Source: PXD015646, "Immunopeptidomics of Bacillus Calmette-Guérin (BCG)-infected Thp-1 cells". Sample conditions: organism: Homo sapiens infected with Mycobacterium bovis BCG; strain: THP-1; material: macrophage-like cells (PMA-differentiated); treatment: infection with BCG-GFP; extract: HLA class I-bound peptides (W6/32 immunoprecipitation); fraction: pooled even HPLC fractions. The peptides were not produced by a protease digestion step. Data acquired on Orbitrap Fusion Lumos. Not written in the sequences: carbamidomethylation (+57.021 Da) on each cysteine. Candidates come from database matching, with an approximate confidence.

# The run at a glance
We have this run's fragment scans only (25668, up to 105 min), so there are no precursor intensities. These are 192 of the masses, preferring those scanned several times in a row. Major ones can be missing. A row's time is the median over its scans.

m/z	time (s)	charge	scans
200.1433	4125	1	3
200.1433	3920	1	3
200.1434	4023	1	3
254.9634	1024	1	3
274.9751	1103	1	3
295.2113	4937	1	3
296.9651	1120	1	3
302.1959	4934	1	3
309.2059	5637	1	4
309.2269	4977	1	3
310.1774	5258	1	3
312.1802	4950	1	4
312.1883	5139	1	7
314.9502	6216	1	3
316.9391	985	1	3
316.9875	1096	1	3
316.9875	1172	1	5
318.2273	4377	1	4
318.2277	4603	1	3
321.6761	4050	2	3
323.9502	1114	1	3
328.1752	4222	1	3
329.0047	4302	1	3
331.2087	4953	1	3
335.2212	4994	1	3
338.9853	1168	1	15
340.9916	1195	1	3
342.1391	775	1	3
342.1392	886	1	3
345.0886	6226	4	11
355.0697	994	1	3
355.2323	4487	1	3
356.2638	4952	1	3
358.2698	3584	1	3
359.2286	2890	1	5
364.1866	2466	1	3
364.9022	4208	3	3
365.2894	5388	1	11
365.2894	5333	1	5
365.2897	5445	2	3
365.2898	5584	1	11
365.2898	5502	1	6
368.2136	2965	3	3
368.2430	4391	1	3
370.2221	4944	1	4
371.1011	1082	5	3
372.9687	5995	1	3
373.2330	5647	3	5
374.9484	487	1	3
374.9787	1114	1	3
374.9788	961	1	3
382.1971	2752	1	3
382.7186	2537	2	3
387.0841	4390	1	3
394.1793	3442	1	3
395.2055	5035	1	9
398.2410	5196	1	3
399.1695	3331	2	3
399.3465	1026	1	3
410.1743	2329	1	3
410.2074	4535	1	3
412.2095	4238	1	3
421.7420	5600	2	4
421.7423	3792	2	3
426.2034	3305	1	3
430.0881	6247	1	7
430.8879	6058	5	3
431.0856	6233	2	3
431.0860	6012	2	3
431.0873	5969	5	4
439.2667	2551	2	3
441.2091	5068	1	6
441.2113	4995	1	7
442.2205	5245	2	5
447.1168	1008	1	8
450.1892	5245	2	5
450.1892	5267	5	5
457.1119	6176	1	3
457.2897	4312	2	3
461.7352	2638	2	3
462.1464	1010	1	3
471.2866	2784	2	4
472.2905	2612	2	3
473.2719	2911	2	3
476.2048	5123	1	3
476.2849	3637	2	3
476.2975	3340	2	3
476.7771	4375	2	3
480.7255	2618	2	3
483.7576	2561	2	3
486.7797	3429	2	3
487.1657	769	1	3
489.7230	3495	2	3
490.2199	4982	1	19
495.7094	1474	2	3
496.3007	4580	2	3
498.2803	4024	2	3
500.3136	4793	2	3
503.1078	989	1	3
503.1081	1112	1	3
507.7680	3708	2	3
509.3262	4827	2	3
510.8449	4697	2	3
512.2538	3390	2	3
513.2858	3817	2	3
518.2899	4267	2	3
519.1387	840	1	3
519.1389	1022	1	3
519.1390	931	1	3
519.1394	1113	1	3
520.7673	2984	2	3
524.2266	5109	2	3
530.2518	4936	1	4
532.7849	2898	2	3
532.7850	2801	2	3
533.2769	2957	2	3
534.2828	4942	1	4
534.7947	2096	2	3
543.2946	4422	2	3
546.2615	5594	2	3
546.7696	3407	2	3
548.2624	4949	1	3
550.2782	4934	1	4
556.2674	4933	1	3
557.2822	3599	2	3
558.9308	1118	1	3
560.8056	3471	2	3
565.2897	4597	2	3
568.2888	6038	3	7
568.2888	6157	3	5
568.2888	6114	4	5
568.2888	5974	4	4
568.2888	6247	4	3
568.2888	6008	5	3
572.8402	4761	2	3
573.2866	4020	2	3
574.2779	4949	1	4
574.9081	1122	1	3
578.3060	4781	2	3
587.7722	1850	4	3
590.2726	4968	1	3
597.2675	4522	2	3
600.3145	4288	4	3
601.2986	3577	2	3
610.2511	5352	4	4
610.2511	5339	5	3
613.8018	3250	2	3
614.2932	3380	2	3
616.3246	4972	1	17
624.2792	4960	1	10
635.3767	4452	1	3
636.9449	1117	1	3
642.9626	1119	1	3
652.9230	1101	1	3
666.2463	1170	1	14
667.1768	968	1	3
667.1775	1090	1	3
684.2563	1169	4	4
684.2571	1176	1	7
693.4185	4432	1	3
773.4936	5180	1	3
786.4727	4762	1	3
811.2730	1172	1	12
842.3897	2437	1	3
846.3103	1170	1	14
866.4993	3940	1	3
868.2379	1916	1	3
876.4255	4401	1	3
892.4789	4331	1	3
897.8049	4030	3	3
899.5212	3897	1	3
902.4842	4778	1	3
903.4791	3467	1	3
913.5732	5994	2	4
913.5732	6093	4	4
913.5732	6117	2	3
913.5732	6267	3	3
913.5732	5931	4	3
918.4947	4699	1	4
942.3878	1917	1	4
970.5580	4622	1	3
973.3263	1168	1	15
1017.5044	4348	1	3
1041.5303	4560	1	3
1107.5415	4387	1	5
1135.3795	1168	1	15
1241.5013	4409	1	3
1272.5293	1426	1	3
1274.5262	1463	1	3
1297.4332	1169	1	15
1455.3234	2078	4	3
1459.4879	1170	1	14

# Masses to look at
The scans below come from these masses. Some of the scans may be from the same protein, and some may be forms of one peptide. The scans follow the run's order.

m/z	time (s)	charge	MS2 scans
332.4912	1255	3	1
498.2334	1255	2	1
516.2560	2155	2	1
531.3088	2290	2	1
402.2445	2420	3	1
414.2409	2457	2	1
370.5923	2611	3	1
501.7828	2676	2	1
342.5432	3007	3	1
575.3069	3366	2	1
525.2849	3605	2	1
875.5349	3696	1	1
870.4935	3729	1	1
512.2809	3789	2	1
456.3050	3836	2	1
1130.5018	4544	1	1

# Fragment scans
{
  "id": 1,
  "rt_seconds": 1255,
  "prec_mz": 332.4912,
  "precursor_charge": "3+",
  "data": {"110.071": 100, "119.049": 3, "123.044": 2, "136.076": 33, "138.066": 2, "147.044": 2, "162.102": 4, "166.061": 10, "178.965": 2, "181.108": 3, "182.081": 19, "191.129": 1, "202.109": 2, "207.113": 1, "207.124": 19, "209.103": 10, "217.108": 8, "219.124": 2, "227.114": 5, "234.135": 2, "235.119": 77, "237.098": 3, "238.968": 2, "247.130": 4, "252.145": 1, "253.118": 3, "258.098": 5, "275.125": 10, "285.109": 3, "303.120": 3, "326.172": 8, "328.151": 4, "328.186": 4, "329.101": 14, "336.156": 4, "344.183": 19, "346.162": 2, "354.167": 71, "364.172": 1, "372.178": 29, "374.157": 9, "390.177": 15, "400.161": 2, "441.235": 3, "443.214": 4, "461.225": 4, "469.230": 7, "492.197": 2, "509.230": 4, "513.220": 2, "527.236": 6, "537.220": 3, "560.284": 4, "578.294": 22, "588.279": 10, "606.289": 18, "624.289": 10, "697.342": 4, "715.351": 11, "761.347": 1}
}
Proposed peptide: HPHPHHAY (confident)
Source protein: Transcription factor MafB (MAFB, Q9Y5Q3, Homo sapiens)
Ion assignments: H immonium 110.071, Y immonium 136.076, internal HA-CO 181.108, y(1) 182.081, a(2) 207.124, internal HA 209.103, b(2)-H2O 217.108, b(2) 235.119, internal HH-CO 247.130, y(2) 253.118, internal HH 275.125, a(3) 344.183, internal HHA 346.162, b(3)-H2O 354.167, b(3) 372.178, y(3) 390.177, a(4) 441.235, internal PHHA 443.214, b(4) 469.230, y(4) 527.236, a(5) 578.294, b(5)-H2O 588.279, b(5) 606.289, y(5) 624.289, y(6) 761.347

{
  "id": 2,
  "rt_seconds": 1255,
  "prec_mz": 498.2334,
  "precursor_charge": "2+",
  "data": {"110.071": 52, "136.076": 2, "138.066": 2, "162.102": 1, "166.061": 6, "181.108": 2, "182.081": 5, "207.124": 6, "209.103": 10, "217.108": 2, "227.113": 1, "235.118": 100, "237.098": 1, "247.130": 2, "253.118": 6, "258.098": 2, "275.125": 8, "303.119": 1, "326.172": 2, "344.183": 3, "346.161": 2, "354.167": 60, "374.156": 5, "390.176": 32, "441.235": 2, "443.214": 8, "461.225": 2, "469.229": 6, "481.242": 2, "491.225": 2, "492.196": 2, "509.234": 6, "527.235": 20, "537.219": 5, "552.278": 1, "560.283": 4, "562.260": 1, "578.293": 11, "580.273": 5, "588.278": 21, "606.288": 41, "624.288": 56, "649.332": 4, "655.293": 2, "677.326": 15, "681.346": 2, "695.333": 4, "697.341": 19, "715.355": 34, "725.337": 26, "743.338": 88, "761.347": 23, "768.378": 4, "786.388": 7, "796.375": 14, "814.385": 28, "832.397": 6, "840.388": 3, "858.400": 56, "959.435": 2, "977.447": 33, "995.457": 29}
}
Same neutral mass as scan 1, in a different charge state and at about the same time. The peaks in common include scan 1's b(4), b(5), y(1), y(2), y(3), y(4), y(5) and y(6).
Proposed peptide: HPHPHHAY (confident)
Source protein: Transcription factor MafB (MAFB, Q9Y5Q3, Homo sapiens)
Ion assignments: H immonium 110.071, Y immonium 136.076, internal HA-CO 181.108, y(1) 182.081, a(2) 207.124, internal HA 209.103, b(2)-H2O 217.108, b(2) 235.118, internal HH-CO 247.130, y(2) 253.118, internal HH 275.125, a(3) 344.183, internal HHA 346.161, b(3)-H2O 354.167, y(3) 390.176, a(4) 441.235, internal PHHA 443.214, b(4) 469.229, internal HPHH 509.234, y(4) 527.235, a(5) 578.293, b(5)-H2O 588.278, b(5) 606.288, y(5) 624.288, internal PHPHHA 677.326, b(6)-H2O 725.337, y(6) 761.347, a(7) 786.388, b(7)-H2O 796.375, b(7) 814.385, y(7) 858.400, parent 995.457

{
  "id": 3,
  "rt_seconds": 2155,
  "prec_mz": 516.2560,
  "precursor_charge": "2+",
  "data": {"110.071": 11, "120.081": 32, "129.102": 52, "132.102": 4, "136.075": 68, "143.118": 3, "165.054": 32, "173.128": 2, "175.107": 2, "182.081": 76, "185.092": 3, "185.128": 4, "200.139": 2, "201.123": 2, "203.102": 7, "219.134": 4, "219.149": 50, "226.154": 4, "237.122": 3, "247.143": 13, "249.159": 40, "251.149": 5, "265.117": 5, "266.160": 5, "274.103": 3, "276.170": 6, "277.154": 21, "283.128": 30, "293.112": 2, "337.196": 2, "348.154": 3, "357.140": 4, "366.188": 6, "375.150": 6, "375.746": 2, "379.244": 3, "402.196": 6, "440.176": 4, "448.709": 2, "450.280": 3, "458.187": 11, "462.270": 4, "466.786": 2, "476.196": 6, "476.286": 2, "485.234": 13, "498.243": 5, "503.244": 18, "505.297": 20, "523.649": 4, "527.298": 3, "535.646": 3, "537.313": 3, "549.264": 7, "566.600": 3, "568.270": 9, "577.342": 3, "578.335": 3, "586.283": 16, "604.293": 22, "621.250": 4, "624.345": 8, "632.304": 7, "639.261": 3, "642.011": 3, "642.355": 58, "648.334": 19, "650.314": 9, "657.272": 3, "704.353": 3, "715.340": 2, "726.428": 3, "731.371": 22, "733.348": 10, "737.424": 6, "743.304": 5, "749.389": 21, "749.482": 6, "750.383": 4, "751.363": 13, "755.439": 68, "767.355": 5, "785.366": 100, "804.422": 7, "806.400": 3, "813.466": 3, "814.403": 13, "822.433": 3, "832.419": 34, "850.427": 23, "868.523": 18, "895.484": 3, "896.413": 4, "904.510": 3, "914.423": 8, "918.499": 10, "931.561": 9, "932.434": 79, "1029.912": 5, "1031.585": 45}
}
Proposed peptide: VFKSGETTY (confident)
Source protein: E3 ubiquitin-protein ligase UBR1 (UBR1, Q8IWV7, Homo sapiens)
Ion assignments: F immonium 120.081, Y immonium 136.075, internal TT-CO 175.107, y(1) 182.081, internal TT-H2O 185.092, internal TT 203.102, a(2) 219.149, b(2) 247.143, y(2)-H2O 265.117, internal SGE 274.103, internal FK 276.170, y(2) 283.128, b(7)-H2O^2+ 366.188, internal SGET 375.150, internal KSGE 402.196, b(4) 462.270, y(6)-H2O 639.261, b(6) 648.334, y(6) 657.272, b(7)-H2O 731.371, y(7)-H2O 767.355, y(7) 785.366, a(8) 822.433, b(8)-H2O 832.419, b(8) 850.427, y(8)-H2O 914.423, y(8) 932.434

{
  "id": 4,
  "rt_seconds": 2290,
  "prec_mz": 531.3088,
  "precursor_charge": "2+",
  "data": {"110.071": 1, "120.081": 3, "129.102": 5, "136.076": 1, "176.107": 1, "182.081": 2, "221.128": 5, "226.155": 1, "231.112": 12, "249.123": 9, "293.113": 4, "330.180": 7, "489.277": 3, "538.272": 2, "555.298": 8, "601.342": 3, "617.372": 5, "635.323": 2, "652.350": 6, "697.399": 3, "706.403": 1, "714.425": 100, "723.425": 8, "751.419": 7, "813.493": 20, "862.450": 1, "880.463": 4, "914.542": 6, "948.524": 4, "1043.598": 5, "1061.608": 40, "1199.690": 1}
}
Proposed peptide: FTVPKNRSL (confident)
Source protein: Transcriptional activator Myb (MYB, P10242, Homo sapiens)
Ion assignments: F immonium 120.081, a(2) 221.128, internal PK 226.155, b(2)-H2O 231.112, b(2) 249.123, b(3)-H2O 330.180, y(4) 489.277, y(5) 617.372, y(6)-NH3 697.399, y(6) 714.425, y(7) 813.493, y(8) 914.542, parent 1061.608

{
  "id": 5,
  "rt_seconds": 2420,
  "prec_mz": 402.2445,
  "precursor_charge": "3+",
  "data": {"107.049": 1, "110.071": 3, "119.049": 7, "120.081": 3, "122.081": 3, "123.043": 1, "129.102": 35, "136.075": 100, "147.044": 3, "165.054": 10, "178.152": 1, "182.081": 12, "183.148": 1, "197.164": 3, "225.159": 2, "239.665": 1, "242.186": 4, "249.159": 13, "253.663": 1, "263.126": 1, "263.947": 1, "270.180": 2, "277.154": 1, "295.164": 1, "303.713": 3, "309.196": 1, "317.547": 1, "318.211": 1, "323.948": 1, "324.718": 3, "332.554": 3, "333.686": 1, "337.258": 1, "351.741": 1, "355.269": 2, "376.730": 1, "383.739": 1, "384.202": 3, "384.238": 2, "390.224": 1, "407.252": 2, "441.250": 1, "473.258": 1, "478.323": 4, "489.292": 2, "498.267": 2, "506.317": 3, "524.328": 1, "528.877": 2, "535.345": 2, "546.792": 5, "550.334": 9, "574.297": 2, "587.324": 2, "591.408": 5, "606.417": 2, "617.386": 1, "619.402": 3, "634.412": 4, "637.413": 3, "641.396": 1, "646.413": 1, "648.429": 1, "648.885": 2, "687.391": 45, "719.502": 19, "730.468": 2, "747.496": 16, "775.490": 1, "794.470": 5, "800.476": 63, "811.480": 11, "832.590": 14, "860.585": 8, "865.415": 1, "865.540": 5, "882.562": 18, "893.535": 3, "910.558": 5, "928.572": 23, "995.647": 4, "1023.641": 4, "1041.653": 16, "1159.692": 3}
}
Proposed peptide: YLKLHRVIY (confident)
Source protein: Condensin-2 complex subunit G2 (NCAPG2, Q86XI2, Homo sapiens)
Ion assignments: H immonium 110.071, Y immonium 136.075, y(1) 182.081, internal LK 242.186, a(2) 249.159, b(2) 277.154, y(2) 295.164, internal LKL 355.269, internal LHR 407.252, internal LHRV 506.317, internal KLHR 535.345, y(4) 550.334, y(5) 687.391, b(6)-NH3 794.470, y(6) 800.476, a(7) 882.562, b(7)-NH3 893.535, b(7) 910.558, y(7) 928.572, a(8) 995.647, b(8) 1023.641, y(8) 1041.653

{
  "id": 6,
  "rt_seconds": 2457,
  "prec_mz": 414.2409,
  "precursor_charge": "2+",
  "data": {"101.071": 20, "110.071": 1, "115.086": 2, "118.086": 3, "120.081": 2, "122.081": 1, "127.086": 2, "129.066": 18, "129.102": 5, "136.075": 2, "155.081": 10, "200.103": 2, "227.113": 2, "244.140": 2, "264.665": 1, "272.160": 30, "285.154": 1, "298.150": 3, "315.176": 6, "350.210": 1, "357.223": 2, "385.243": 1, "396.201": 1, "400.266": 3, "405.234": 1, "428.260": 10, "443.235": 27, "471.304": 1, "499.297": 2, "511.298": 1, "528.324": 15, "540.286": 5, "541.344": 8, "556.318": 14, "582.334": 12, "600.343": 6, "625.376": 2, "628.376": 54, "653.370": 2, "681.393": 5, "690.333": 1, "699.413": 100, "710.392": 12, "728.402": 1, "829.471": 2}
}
Proposed peptide: GAASRIPGV (confident)
Source protein: 5-taurinomethyluridine-[tRNA] synthase subunit MTO1, mitochondrial (MTO1, Q9Y2Z2, Homo sapiens)
Ion assignments: a(2) 101.071, y(1) 118.086, internal PG-CO 127.086, b(2) 129.066, internal PG 155.081, b(3) 200.103, internal SR 244.140, y(3) 272.160, internal ASR 315.176, y(7)^2+ 350.210, internal SRI 357.223, y(4) 385.243, parent-H2O^2+ 405.234, internal ASRI 428.260, b(5) 443.235, a(6) 528.324, y(5) 541.344, b(6) 556.318, a(7) 625.376, y(6) 628.376, b(7) 653.370, y(7) 699.413, b(8) 710.392

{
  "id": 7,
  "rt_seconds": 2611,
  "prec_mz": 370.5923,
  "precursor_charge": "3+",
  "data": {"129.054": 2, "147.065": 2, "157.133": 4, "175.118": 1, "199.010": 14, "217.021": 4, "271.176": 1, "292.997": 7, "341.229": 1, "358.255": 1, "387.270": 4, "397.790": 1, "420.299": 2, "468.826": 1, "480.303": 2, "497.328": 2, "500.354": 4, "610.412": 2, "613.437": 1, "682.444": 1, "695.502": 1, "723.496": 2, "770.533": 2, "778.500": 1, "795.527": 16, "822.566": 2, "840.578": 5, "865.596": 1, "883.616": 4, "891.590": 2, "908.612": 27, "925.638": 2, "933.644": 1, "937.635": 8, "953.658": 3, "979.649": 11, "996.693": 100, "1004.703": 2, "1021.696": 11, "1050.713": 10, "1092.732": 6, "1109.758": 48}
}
Proposed peptide: no confident match

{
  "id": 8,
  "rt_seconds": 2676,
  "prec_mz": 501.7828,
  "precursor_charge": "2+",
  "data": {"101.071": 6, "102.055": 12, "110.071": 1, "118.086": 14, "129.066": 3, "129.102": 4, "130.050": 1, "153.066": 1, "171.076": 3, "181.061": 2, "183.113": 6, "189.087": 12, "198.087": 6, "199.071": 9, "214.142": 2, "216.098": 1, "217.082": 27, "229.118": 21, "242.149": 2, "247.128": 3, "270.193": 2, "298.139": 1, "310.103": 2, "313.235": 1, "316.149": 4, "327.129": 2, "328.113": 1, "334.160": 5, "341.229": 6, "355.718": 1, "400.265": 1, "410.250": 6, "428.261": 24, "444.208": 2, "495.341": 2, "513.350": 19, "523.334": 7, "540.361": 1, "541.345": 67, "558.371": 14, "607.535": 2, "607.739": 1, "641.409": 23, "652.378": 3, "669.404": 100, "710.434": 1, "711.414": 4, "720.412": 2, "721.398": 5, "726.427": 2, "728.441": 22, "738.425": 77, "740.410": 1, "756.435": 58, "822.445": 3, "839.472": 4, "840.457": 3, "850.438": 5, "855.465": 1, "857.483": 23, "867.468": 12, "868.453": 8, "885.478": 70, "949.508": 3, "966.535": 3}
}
Proposed peptide: VTARLGASEV (probable)
Source protein: Transcriptional regulator (A5760_17695, A0A1A0VD97, Mycobacterium colombiense)
Ion assignments: internal GA-CO 101.071, E immonium 102.055, y(1) 118.086, internal GA 129.066, b(2)-H2O 183.113, internal SE-CO 189.087, internal GAS-H2O 198.087, internal SE-H2O 199.071, internal GAS 216.098, internal SE 217.082, y(2)-H2O 229.118, internal LGA 242.149, y(2) 247.128, internal RL 270.193, y(3)-H2O 316.149, y(3) 334.160, internal ARL 341.229, a(4) 400.265, b(4)-H2O 410.250, b(4) 428.261, y(5)-H2O 444.208, a(5) 513.350, b(5)-H2O 523.334, b(5) 541.345, a(7) 641.409, b(7)-NH3 652.378, b(7) 669.404, a(8) 728.441, b(8)-H2O 738.425, b(8) 756.435, a(9) 857.483, b(9)-H2O 867.468, b(9)-NH3 868.453, b(9) 885.478

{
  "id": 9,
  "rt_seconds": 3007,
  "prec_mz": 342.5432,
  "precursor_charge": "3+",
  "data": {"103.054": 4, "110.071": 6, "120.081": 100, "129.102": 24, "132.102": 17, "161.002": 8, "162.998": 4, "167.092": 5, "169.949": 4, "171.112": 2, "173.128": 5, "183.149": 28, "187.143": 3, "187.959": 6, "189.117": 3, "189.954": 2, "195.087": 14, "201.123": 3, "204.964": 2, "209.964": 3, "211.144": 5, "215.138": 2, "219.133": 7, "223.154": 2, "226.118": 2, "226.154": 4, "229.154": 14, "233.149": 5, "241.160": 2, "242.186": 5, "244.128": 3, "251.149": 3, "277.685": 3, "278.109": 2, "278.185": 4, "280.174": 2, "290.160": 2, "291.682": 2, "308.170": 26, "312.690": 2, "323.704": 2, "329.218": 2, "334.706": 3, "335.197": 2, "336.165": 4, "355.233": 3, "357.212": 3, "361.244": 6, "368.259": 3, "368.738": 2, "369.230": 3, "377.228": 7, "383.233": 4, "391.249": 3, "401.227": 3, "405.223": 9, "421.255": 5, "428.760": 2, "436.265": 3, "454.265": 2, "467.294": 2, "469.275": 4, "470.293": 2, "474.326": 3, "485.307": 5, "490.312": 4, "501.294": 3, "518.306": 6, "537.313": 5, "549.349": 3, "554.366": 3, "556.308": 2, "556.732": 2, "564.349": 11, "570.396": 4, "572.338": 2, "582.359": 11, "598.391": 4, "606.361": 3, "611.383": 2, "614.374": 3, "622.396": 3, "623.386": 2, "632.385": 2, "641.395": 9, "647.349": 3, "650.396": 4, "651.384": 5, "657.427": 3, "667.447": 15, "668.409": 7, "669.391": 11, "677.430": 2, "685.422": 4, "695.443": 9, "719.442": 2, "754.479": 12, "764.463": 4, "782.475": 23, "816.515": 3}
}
Proposed peptide: FPIGHLKTL (confident)
Source protein: Toll-like receptor 4 (TLR4, O00206, Homo sapiens)
Ion assignments: H immonium 110.071, F immonium 120.081, y(1) 132.102, y(2)-H2O 215.138, y(4)-NH3^2+ 229.154, y(2) 233.149, internal IGH 308.170, y(6)^2+ 334.706, y(3) 361.244, y(7)^2+ 391.249, internal PIGH 405.223, internal IGHL 421.255, internal GHLK 436.265, y(4) 474.326, internal PIGHL 518.306, y(5) 611.383, y(6)-H2O 650.396, y(6)-NH3 651.384, y(6) 668.409, y(7)-NH3 764.463

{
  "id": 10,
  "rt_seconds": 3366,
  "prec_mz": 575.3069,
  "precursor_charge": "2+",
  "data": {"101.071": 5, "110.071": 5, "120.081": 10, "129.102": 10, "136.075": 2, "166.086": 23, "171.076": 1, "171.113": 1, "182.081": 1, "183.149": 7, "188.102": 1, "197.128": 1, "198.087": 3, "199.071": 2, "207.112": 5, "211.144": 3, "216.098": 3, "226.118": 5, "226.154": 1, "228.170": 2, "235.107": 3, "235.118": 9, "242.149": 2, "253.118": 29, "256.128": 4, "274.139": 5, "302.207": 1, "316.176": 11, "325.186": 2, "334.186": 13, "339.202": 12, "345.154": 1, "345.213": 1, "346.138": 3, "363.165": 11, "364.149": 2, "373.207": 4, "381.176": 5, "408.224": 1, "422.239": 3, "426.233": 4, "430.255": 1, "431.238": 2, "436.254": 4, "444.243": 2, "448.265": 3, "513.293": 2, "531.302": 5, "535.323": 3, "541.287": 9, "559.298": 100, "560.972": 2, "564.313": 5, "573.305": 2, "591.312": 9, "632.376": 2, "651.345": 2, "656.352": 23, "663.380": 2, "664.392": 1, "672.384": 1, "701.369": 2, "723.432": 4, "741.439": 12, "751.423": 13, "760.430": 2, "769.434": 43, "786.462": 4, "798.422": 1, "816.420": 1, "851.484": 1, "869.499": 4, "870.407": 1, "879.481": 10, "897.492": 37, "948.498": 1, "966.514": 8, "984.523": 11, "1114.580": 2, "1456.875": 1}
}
Proposed peptide: HPVPQPLQSF (confident)
Source protein: Transcription factor MafB (MAFB, Q9Y5Q3, Homo sapiens)
Ion assignments: Q immonium 101.071, H immonium 110.071, F immonium 120.081, y(1) 166.086, internal PL-CO 183.149, internal QS-CO 188.102, internal PV 197.128, internal QS-H2O 198.087, internal PL 211.144, internal QS 216.098, internal PQ 226.118, y(2)-H2O 235.107, b(2) 235.118, internal LQ 242.149, y(2) 253.118, b(3)-H2O 316.176, internal VPQ 325.186, b(3) 334.186, internal QPL 339.202, y(3)-H2O 363.165, y(3)-NH3 364.149, y(3) 381.176, internal PVPQ 422.239, internal PLQS 426.233, b(4) 431.238, internal PQPL 436.254, a(5) 531.302, b(5)-H2O 541.287, b(5) 559.298, internal PQPLQ 564.313, y(5)-H2O 573.305, y(5) 591.312, internal PVPQPL 632.376, internal PQPLQS 651.345, b(6) 656.352, a(7) 741.439, b(7)-H2O 751.423, b(7) 769.434, y(7) 816.420, a(8) 869.499, b(8)-H2O 879.481, b(8) 897.492, b(9)-H2O 966.514, b(9) 984.523

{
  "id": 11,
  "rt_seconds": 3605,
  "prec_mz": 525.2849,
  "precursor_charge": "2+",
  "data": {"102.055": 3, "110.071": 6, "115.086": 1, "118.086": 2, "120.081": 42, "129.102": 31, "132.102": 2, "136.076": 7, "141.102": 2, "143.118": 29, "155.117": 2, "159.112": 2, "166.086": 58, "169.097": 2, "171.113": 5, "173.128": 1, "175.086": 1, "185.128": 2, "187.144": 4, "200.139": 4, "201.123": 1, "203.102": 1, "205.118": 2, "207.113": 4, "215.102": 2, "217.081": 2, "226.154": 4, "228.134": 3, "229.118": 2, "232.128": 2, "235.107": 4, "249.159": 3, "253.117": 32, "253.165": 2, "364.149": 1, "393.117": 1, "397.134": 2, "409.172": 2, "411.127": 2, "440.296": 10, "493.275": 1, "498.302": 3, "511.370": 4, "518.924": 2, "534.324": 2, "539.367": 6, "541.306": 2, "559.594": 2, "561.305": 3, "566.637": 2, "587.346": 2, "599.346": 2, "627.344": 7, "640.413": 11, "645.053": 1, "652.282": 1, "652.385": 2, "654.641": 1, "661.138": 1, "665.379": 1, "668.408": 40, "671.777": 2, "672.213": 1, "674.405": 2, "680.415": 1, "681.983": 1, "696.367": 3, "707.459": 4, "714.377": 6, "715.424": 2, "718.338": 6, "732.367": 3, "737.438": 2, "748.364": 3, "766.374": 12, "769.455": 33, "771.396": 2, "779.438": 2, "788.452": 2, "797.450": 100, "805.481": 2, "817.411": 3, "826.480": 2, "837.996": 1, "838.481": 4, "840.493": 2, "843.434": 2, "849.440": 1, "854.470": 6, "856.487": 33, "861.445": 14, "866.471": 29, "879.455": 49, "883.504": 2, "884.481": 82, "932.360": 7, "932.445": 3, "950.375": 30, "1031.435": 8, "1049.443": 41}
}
Proposed peptide: GIIRVEESF (confident)
Source protein: ER degradation-enhancing alpha-mannosidase-like protein 3 (EDEM3, Q9BZQ6, Homo sapiens)
Ion assignments: E immonium 102.055, F immonium 120.081, a(2) 143.118, y(1) 166.086, b(2) 171.113, internal VE-CO 201.123, internal ES 217.081, internal VE 229.118, y(2)-H2O 235.107, y(2) 253.117, y(3)-H2O 364.149, b(4) 440.296, internal IRVE 498.302, a(5) 511.370, b(5) 539.367, a(6) 640.413, b(6) 668.408, y(6)-H2O 748.364, y(6) 766.374, a(7) 769.455, b(7)-H2O 779.438, b(7) 797.450, a(8) 856.487, y(7)-H2O 861.445, b(8)-H2O 866.471, y(7) 879.455, b(8) 884.481

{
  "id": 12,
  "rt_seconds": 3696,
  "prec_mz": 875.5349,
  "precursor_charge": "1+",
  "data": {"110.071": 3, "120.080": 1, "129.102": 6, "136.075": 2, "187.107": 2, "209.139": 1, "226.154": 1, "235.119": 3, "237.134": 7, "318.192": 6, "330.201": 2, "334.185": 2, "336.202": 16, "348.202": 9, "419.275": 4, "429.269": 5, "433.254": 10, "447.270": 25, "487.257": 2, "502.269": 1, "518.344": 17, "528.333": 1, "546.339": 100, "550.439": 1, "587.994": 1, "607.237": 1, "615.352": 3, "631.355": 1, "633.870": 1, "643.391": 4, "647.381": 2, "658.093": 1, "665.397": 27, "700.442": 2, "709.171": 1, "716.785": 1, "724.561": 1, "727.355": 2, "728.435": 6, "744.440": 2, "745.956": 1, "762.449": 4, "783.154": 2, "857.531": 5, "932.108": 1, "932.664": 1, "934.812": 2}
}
Proposed peptide: LPHVVPTL (confident)
Source protein: Dynein axonemal assembly factor 5 (DNAAF5, Q86Y56, Homo sapiens)
Ion assignments: H immonium 110.071, internal HV-CO 209.139, internal PH 235.119, internal HV 237.134, y(3) 330.201, internal PHV 334.185, internal HVV 336.202, b(3) 348.202, a(4) 419.275, y(4) 429.269, internal PHVV 433.254, b(4) 447.270, a(5) 518.344, y(5) 528.333, b(5) 546.339, internal PHVVPT 631.355, b(6) 643.391, y(6)-H2O 647.381, y(6) 665.397, b(7) 744.440, y(7) 762.449

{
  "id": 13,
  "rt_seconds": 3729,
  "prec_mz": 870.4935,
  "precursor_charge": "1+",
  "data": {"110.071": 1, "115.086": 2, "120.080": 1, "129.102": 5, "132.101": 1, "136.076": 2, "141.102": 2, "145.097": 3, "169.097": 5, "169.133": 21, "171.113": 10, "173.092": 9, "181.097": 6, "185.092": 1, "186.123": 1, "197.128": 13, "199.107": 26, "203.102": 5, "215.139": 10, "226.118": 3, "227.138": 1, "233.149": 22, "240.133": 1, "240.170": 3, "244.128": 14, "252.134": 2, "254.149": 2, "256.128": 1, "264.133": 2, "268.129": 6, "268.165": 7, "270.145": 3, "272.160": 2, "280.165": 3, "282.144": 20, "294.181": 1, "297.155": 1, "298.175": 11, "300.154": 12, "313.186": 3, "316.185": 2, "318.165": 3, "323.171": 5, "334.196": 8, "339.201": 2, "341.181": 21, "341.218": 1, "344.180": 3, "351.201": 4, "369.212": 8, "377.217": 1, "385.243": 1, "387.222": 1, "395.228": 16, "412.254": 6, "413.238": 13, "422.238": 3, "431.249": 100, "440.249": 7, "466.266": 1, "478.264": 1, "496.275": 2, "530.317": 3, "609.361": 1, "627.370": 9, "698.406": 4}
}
Proposed peptide: TAAPVPTTL (confident)
Source protein: CCR4-NOT transcription complex subunit 9 (CNOT9, Q92600, Homo sapiens)
Ion assignments: y(1) 132.101, internal AP-CO 141.102, a(2) 145.097, internal AP 169.097, internal PV-CO 169.133, internal PT-CO 171.113, b(2) 173.092, internal PT-H2O 181.097, internal TT-H2O 185.092, internal PV 197.128, internal PT 199.107, internal TT 203.102, y(2)-H2O 215.139, y(2) 233.149, internal AAP 240.133, b(3) 244.128, internal APV 268.165, internal VPT-H2O 280.165, internal PTT-H2O 282.144, internal PVP 294.181, internal VPT 298.175, internal PTT 300.154, a(4) 313.186, y(3)-H2O 316.185, b(4)-H2O 323.171, y(3) 334.196, internal AAPV 339.201, b(4) 341.181, internal PVPT 395.228, a(5) 412.254, y(4)-H2O 413.238, b(5)-H2O 422.238, y(4) 431.249, b(5) 440.249, internal PVPTT 496.275, y(5) 530.317, y(6)-H2O 609.361, y(6) 627.370, y(7) 698.406

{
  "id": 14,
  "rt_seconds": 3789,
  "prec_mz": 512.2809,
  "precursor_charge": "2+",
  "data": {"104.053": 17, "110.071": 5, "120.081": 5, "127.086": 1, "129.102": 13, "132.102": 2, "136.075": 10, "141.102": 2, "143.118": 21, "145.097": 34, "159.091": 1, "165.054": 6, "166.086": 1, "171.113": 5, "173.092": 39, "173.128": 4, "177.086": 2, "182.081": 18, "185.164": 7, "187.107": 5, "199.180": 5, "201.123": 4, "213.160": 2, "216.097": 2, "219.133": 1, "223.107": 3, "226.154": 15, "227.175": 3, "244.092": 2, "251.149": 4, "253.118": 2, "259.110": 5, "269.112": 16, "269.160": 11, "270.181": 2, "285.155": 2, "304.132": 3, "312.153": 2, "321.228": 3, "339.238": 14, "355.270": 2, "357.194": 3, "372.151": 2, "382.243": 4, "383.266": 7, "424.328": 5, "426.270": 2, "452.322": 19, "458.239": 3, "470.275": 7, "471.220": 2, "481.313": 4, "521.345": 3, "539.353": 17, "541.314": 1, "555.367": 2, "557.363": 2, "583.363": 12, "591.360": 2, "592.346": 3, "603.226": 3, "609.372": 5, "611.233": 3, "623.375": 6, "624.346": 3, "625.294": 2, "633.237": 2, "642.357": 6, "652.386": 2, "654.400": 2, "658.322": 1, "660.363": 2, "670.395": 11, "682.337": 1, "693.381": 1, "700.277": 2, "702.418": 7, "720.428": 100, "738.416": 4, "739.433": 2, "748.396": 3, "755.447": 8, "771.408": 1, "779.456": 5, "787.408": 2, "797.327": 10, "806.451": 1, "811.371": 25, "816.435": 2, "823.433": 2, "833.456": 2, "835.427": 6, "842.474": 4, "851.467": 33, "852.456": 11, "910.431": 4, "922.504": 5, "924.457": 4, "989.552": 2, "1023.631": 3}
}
Proposed peptide: TAMPKLLSY (confident)
Source protein: snRNA-activating protein complex subunit 1 (SNAPC1, Q16533, Homo sapiens)
Ion assignments: M immonium 104.053, Y immonium 136.075, a(2) 145.097, b(2) 173.092, internal LS-CO 173.128, y(1) 182.081, internal LL-CO 199.180, internal LS 201.123, internal PK 226.154, internal LL 227.175, y(2) 269.112, b(3) 304.132, internal PKL 339.238, internal KLL 355.270, internal MPK 357.194, internal PKLL 452.322, internal MPKL 470.275, internal PKLLS 539.353, y(5) 623.375, b(6)-H2O 624.346, b(6) 642.357, y(6)-H2O 702.418, y(6) 720.428, b(7)-NH3 738.416, b(7) 755.447, y(7)-H2O 833.456, b(8) 842.474, y(7) 851.467, y(8) 922.504

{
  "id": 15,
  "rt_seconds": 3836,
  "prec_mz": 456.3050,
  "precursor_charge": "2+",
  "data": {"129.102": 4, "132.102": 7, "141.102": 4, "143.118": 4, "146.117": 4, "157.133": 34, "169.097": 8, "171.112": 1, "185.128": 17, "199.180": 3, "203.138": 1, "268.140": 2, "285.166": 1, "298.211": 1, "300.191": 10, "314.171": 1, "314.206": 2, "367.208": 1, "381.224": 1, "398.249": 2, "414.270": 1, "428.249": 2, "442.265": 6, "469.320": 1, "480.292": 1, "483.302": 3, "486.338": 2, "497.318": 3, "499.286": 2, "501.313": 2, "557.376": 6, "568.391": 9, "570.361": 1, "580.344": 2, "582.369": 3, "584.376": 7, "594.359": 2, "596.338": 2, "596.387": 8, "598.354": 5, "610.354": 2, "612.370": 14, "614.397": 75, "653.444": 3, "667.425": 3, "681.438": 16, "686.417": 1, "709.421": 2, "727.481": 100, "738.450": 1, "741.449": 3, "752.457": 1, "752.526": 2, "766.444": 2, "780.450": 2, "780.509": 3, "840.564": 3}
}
Proposed peptide: ALLGARVVL (confident)
Source protein: [F-actin]-monooxygenase MICAL1 (MICAL1, Q8TDZ2, Homo sapiens)
Ion assignments: y(1) 132.102, internal LG-CO 143.118, a(2) 157.133, internal LG 171.112, b(2) 185.128, internal GAR 285.166, b(3) 298.211, internal LGAR 398.249, y(4) 486.338, y(5) 557.376, b(6) 582.369, y(6) 614.397, a(7) 653.444, b(7) 681.438, y(7) 727.481, b(8) 780.509, y(8) 840.564

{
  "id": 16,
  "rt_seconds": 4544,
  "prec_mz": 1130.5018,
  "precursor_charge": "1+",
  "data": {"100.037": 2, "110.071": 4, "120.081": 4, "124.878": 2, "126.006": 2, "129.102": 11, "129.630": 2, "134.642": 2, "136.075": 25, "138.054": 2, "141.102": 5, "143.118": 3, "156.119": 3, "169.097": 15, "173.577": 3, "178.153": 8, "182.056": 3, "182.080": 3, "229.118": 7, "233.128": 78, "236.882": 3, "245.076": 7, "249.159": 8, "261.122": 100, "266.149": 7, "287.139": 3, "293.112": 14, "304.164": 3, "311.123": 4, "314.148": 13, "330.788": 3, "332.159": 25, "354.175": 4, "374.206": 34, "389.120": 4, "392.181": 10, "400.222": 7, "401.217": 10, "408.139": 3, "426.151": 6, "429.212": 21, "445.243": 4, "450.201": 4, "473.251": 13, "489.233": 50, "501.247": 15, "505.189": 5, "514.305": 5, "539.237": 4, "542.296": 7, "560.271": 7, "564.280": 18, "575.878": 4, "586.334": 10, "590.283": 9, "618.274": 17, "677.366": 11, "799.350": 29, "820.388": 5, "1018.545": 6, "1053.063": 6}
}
Proposed peptide: YPAPYLDEY (confident)
Source protein: E3 ubiquitin-protein ligase UBR1 (UBR1, Q8IWV7, Homo sapiens)
Ion assignments: Y immonium 136.075, internal PA-CO 141.102, internal PA 169.097, y(1) 182.080, internal LD 229.118, a(2) 233.128, internal DE 245.076, b(2) 261.122, internal PAP 266.149, y(2)-H2O 293.112, a(3) 304.164, y(2) 311.123, b(3) 332.159, internal PYL 374.206, internal YLD 392.181, a(4) 401.217, y(3)-H2O 408.139, y(3) 426.151, b(4) 429.212, internal APYL 445.243, internal PYLD 489.233, y(4) 539.237, internal PAPYL 542.296, internal PYLDE 618.274, y(6) 799.350, b(7) 820.388

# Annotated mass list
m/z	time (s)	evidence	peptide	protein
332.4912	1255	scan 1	HPHPHHAY	MAFB
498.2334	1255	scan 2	HPHPHHAY	MAFB
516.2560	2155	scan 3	VFKSGETTY	UBR1
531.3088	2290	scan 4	FTVPKNRSL	MYB
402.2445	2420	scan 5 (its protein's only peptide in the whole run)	YLKLHRVIY	NCAPG2 (rests on one peptide)
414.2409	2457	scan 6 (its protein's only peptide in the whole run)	GAASRIPGV	MTO1 (rests on one peptide)
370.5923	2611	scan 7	unassigned	-
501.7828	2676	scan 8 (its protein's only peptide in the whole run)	VTARLGASEV	Transcriptional regulator (A0A1A0VD97) (rests on one peptide)
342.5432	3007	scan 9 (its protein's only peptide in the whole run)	FPIGHLKTL	TLR4 (rests on one peptide)
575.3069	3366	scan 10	HPVPQPLQSF	MAFB
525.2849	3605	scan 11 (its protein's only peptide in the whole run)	GIIRVEESF	EDEM3 (rests on one peptide)
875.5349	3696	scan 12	LPHVVPTL	DNAAF5
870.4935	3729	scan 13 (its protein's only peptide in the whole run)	TAAPVPTTL	CNOT9 (rests on one peptide)
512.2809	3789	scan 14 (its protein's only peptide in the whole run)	TAMPKLLSY	SNAPC1 (rests on one peptide)
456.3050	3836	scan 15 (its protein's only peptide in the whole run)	ALLGARVVL	MICAL1 (rests on one peptide)
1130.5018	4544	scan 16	YPAPYLDEY	UBR1

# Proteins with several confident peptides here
- Scans 1, 2 and 10: 2 peptides of Transcription factor MafB (MAFB, Q9Y5Q3, Homo sapiens). These scans cover residues 115-124 and 138-145 of its 323 residues.
- Scans 3 and 16: 2 peptides of E3 ubiquitin-protein ligase UBR1 (UBR1, Q8IWV7, Homo sapiens). These scans cover residues 102-110 and 1687-1695 of its 1749 residues.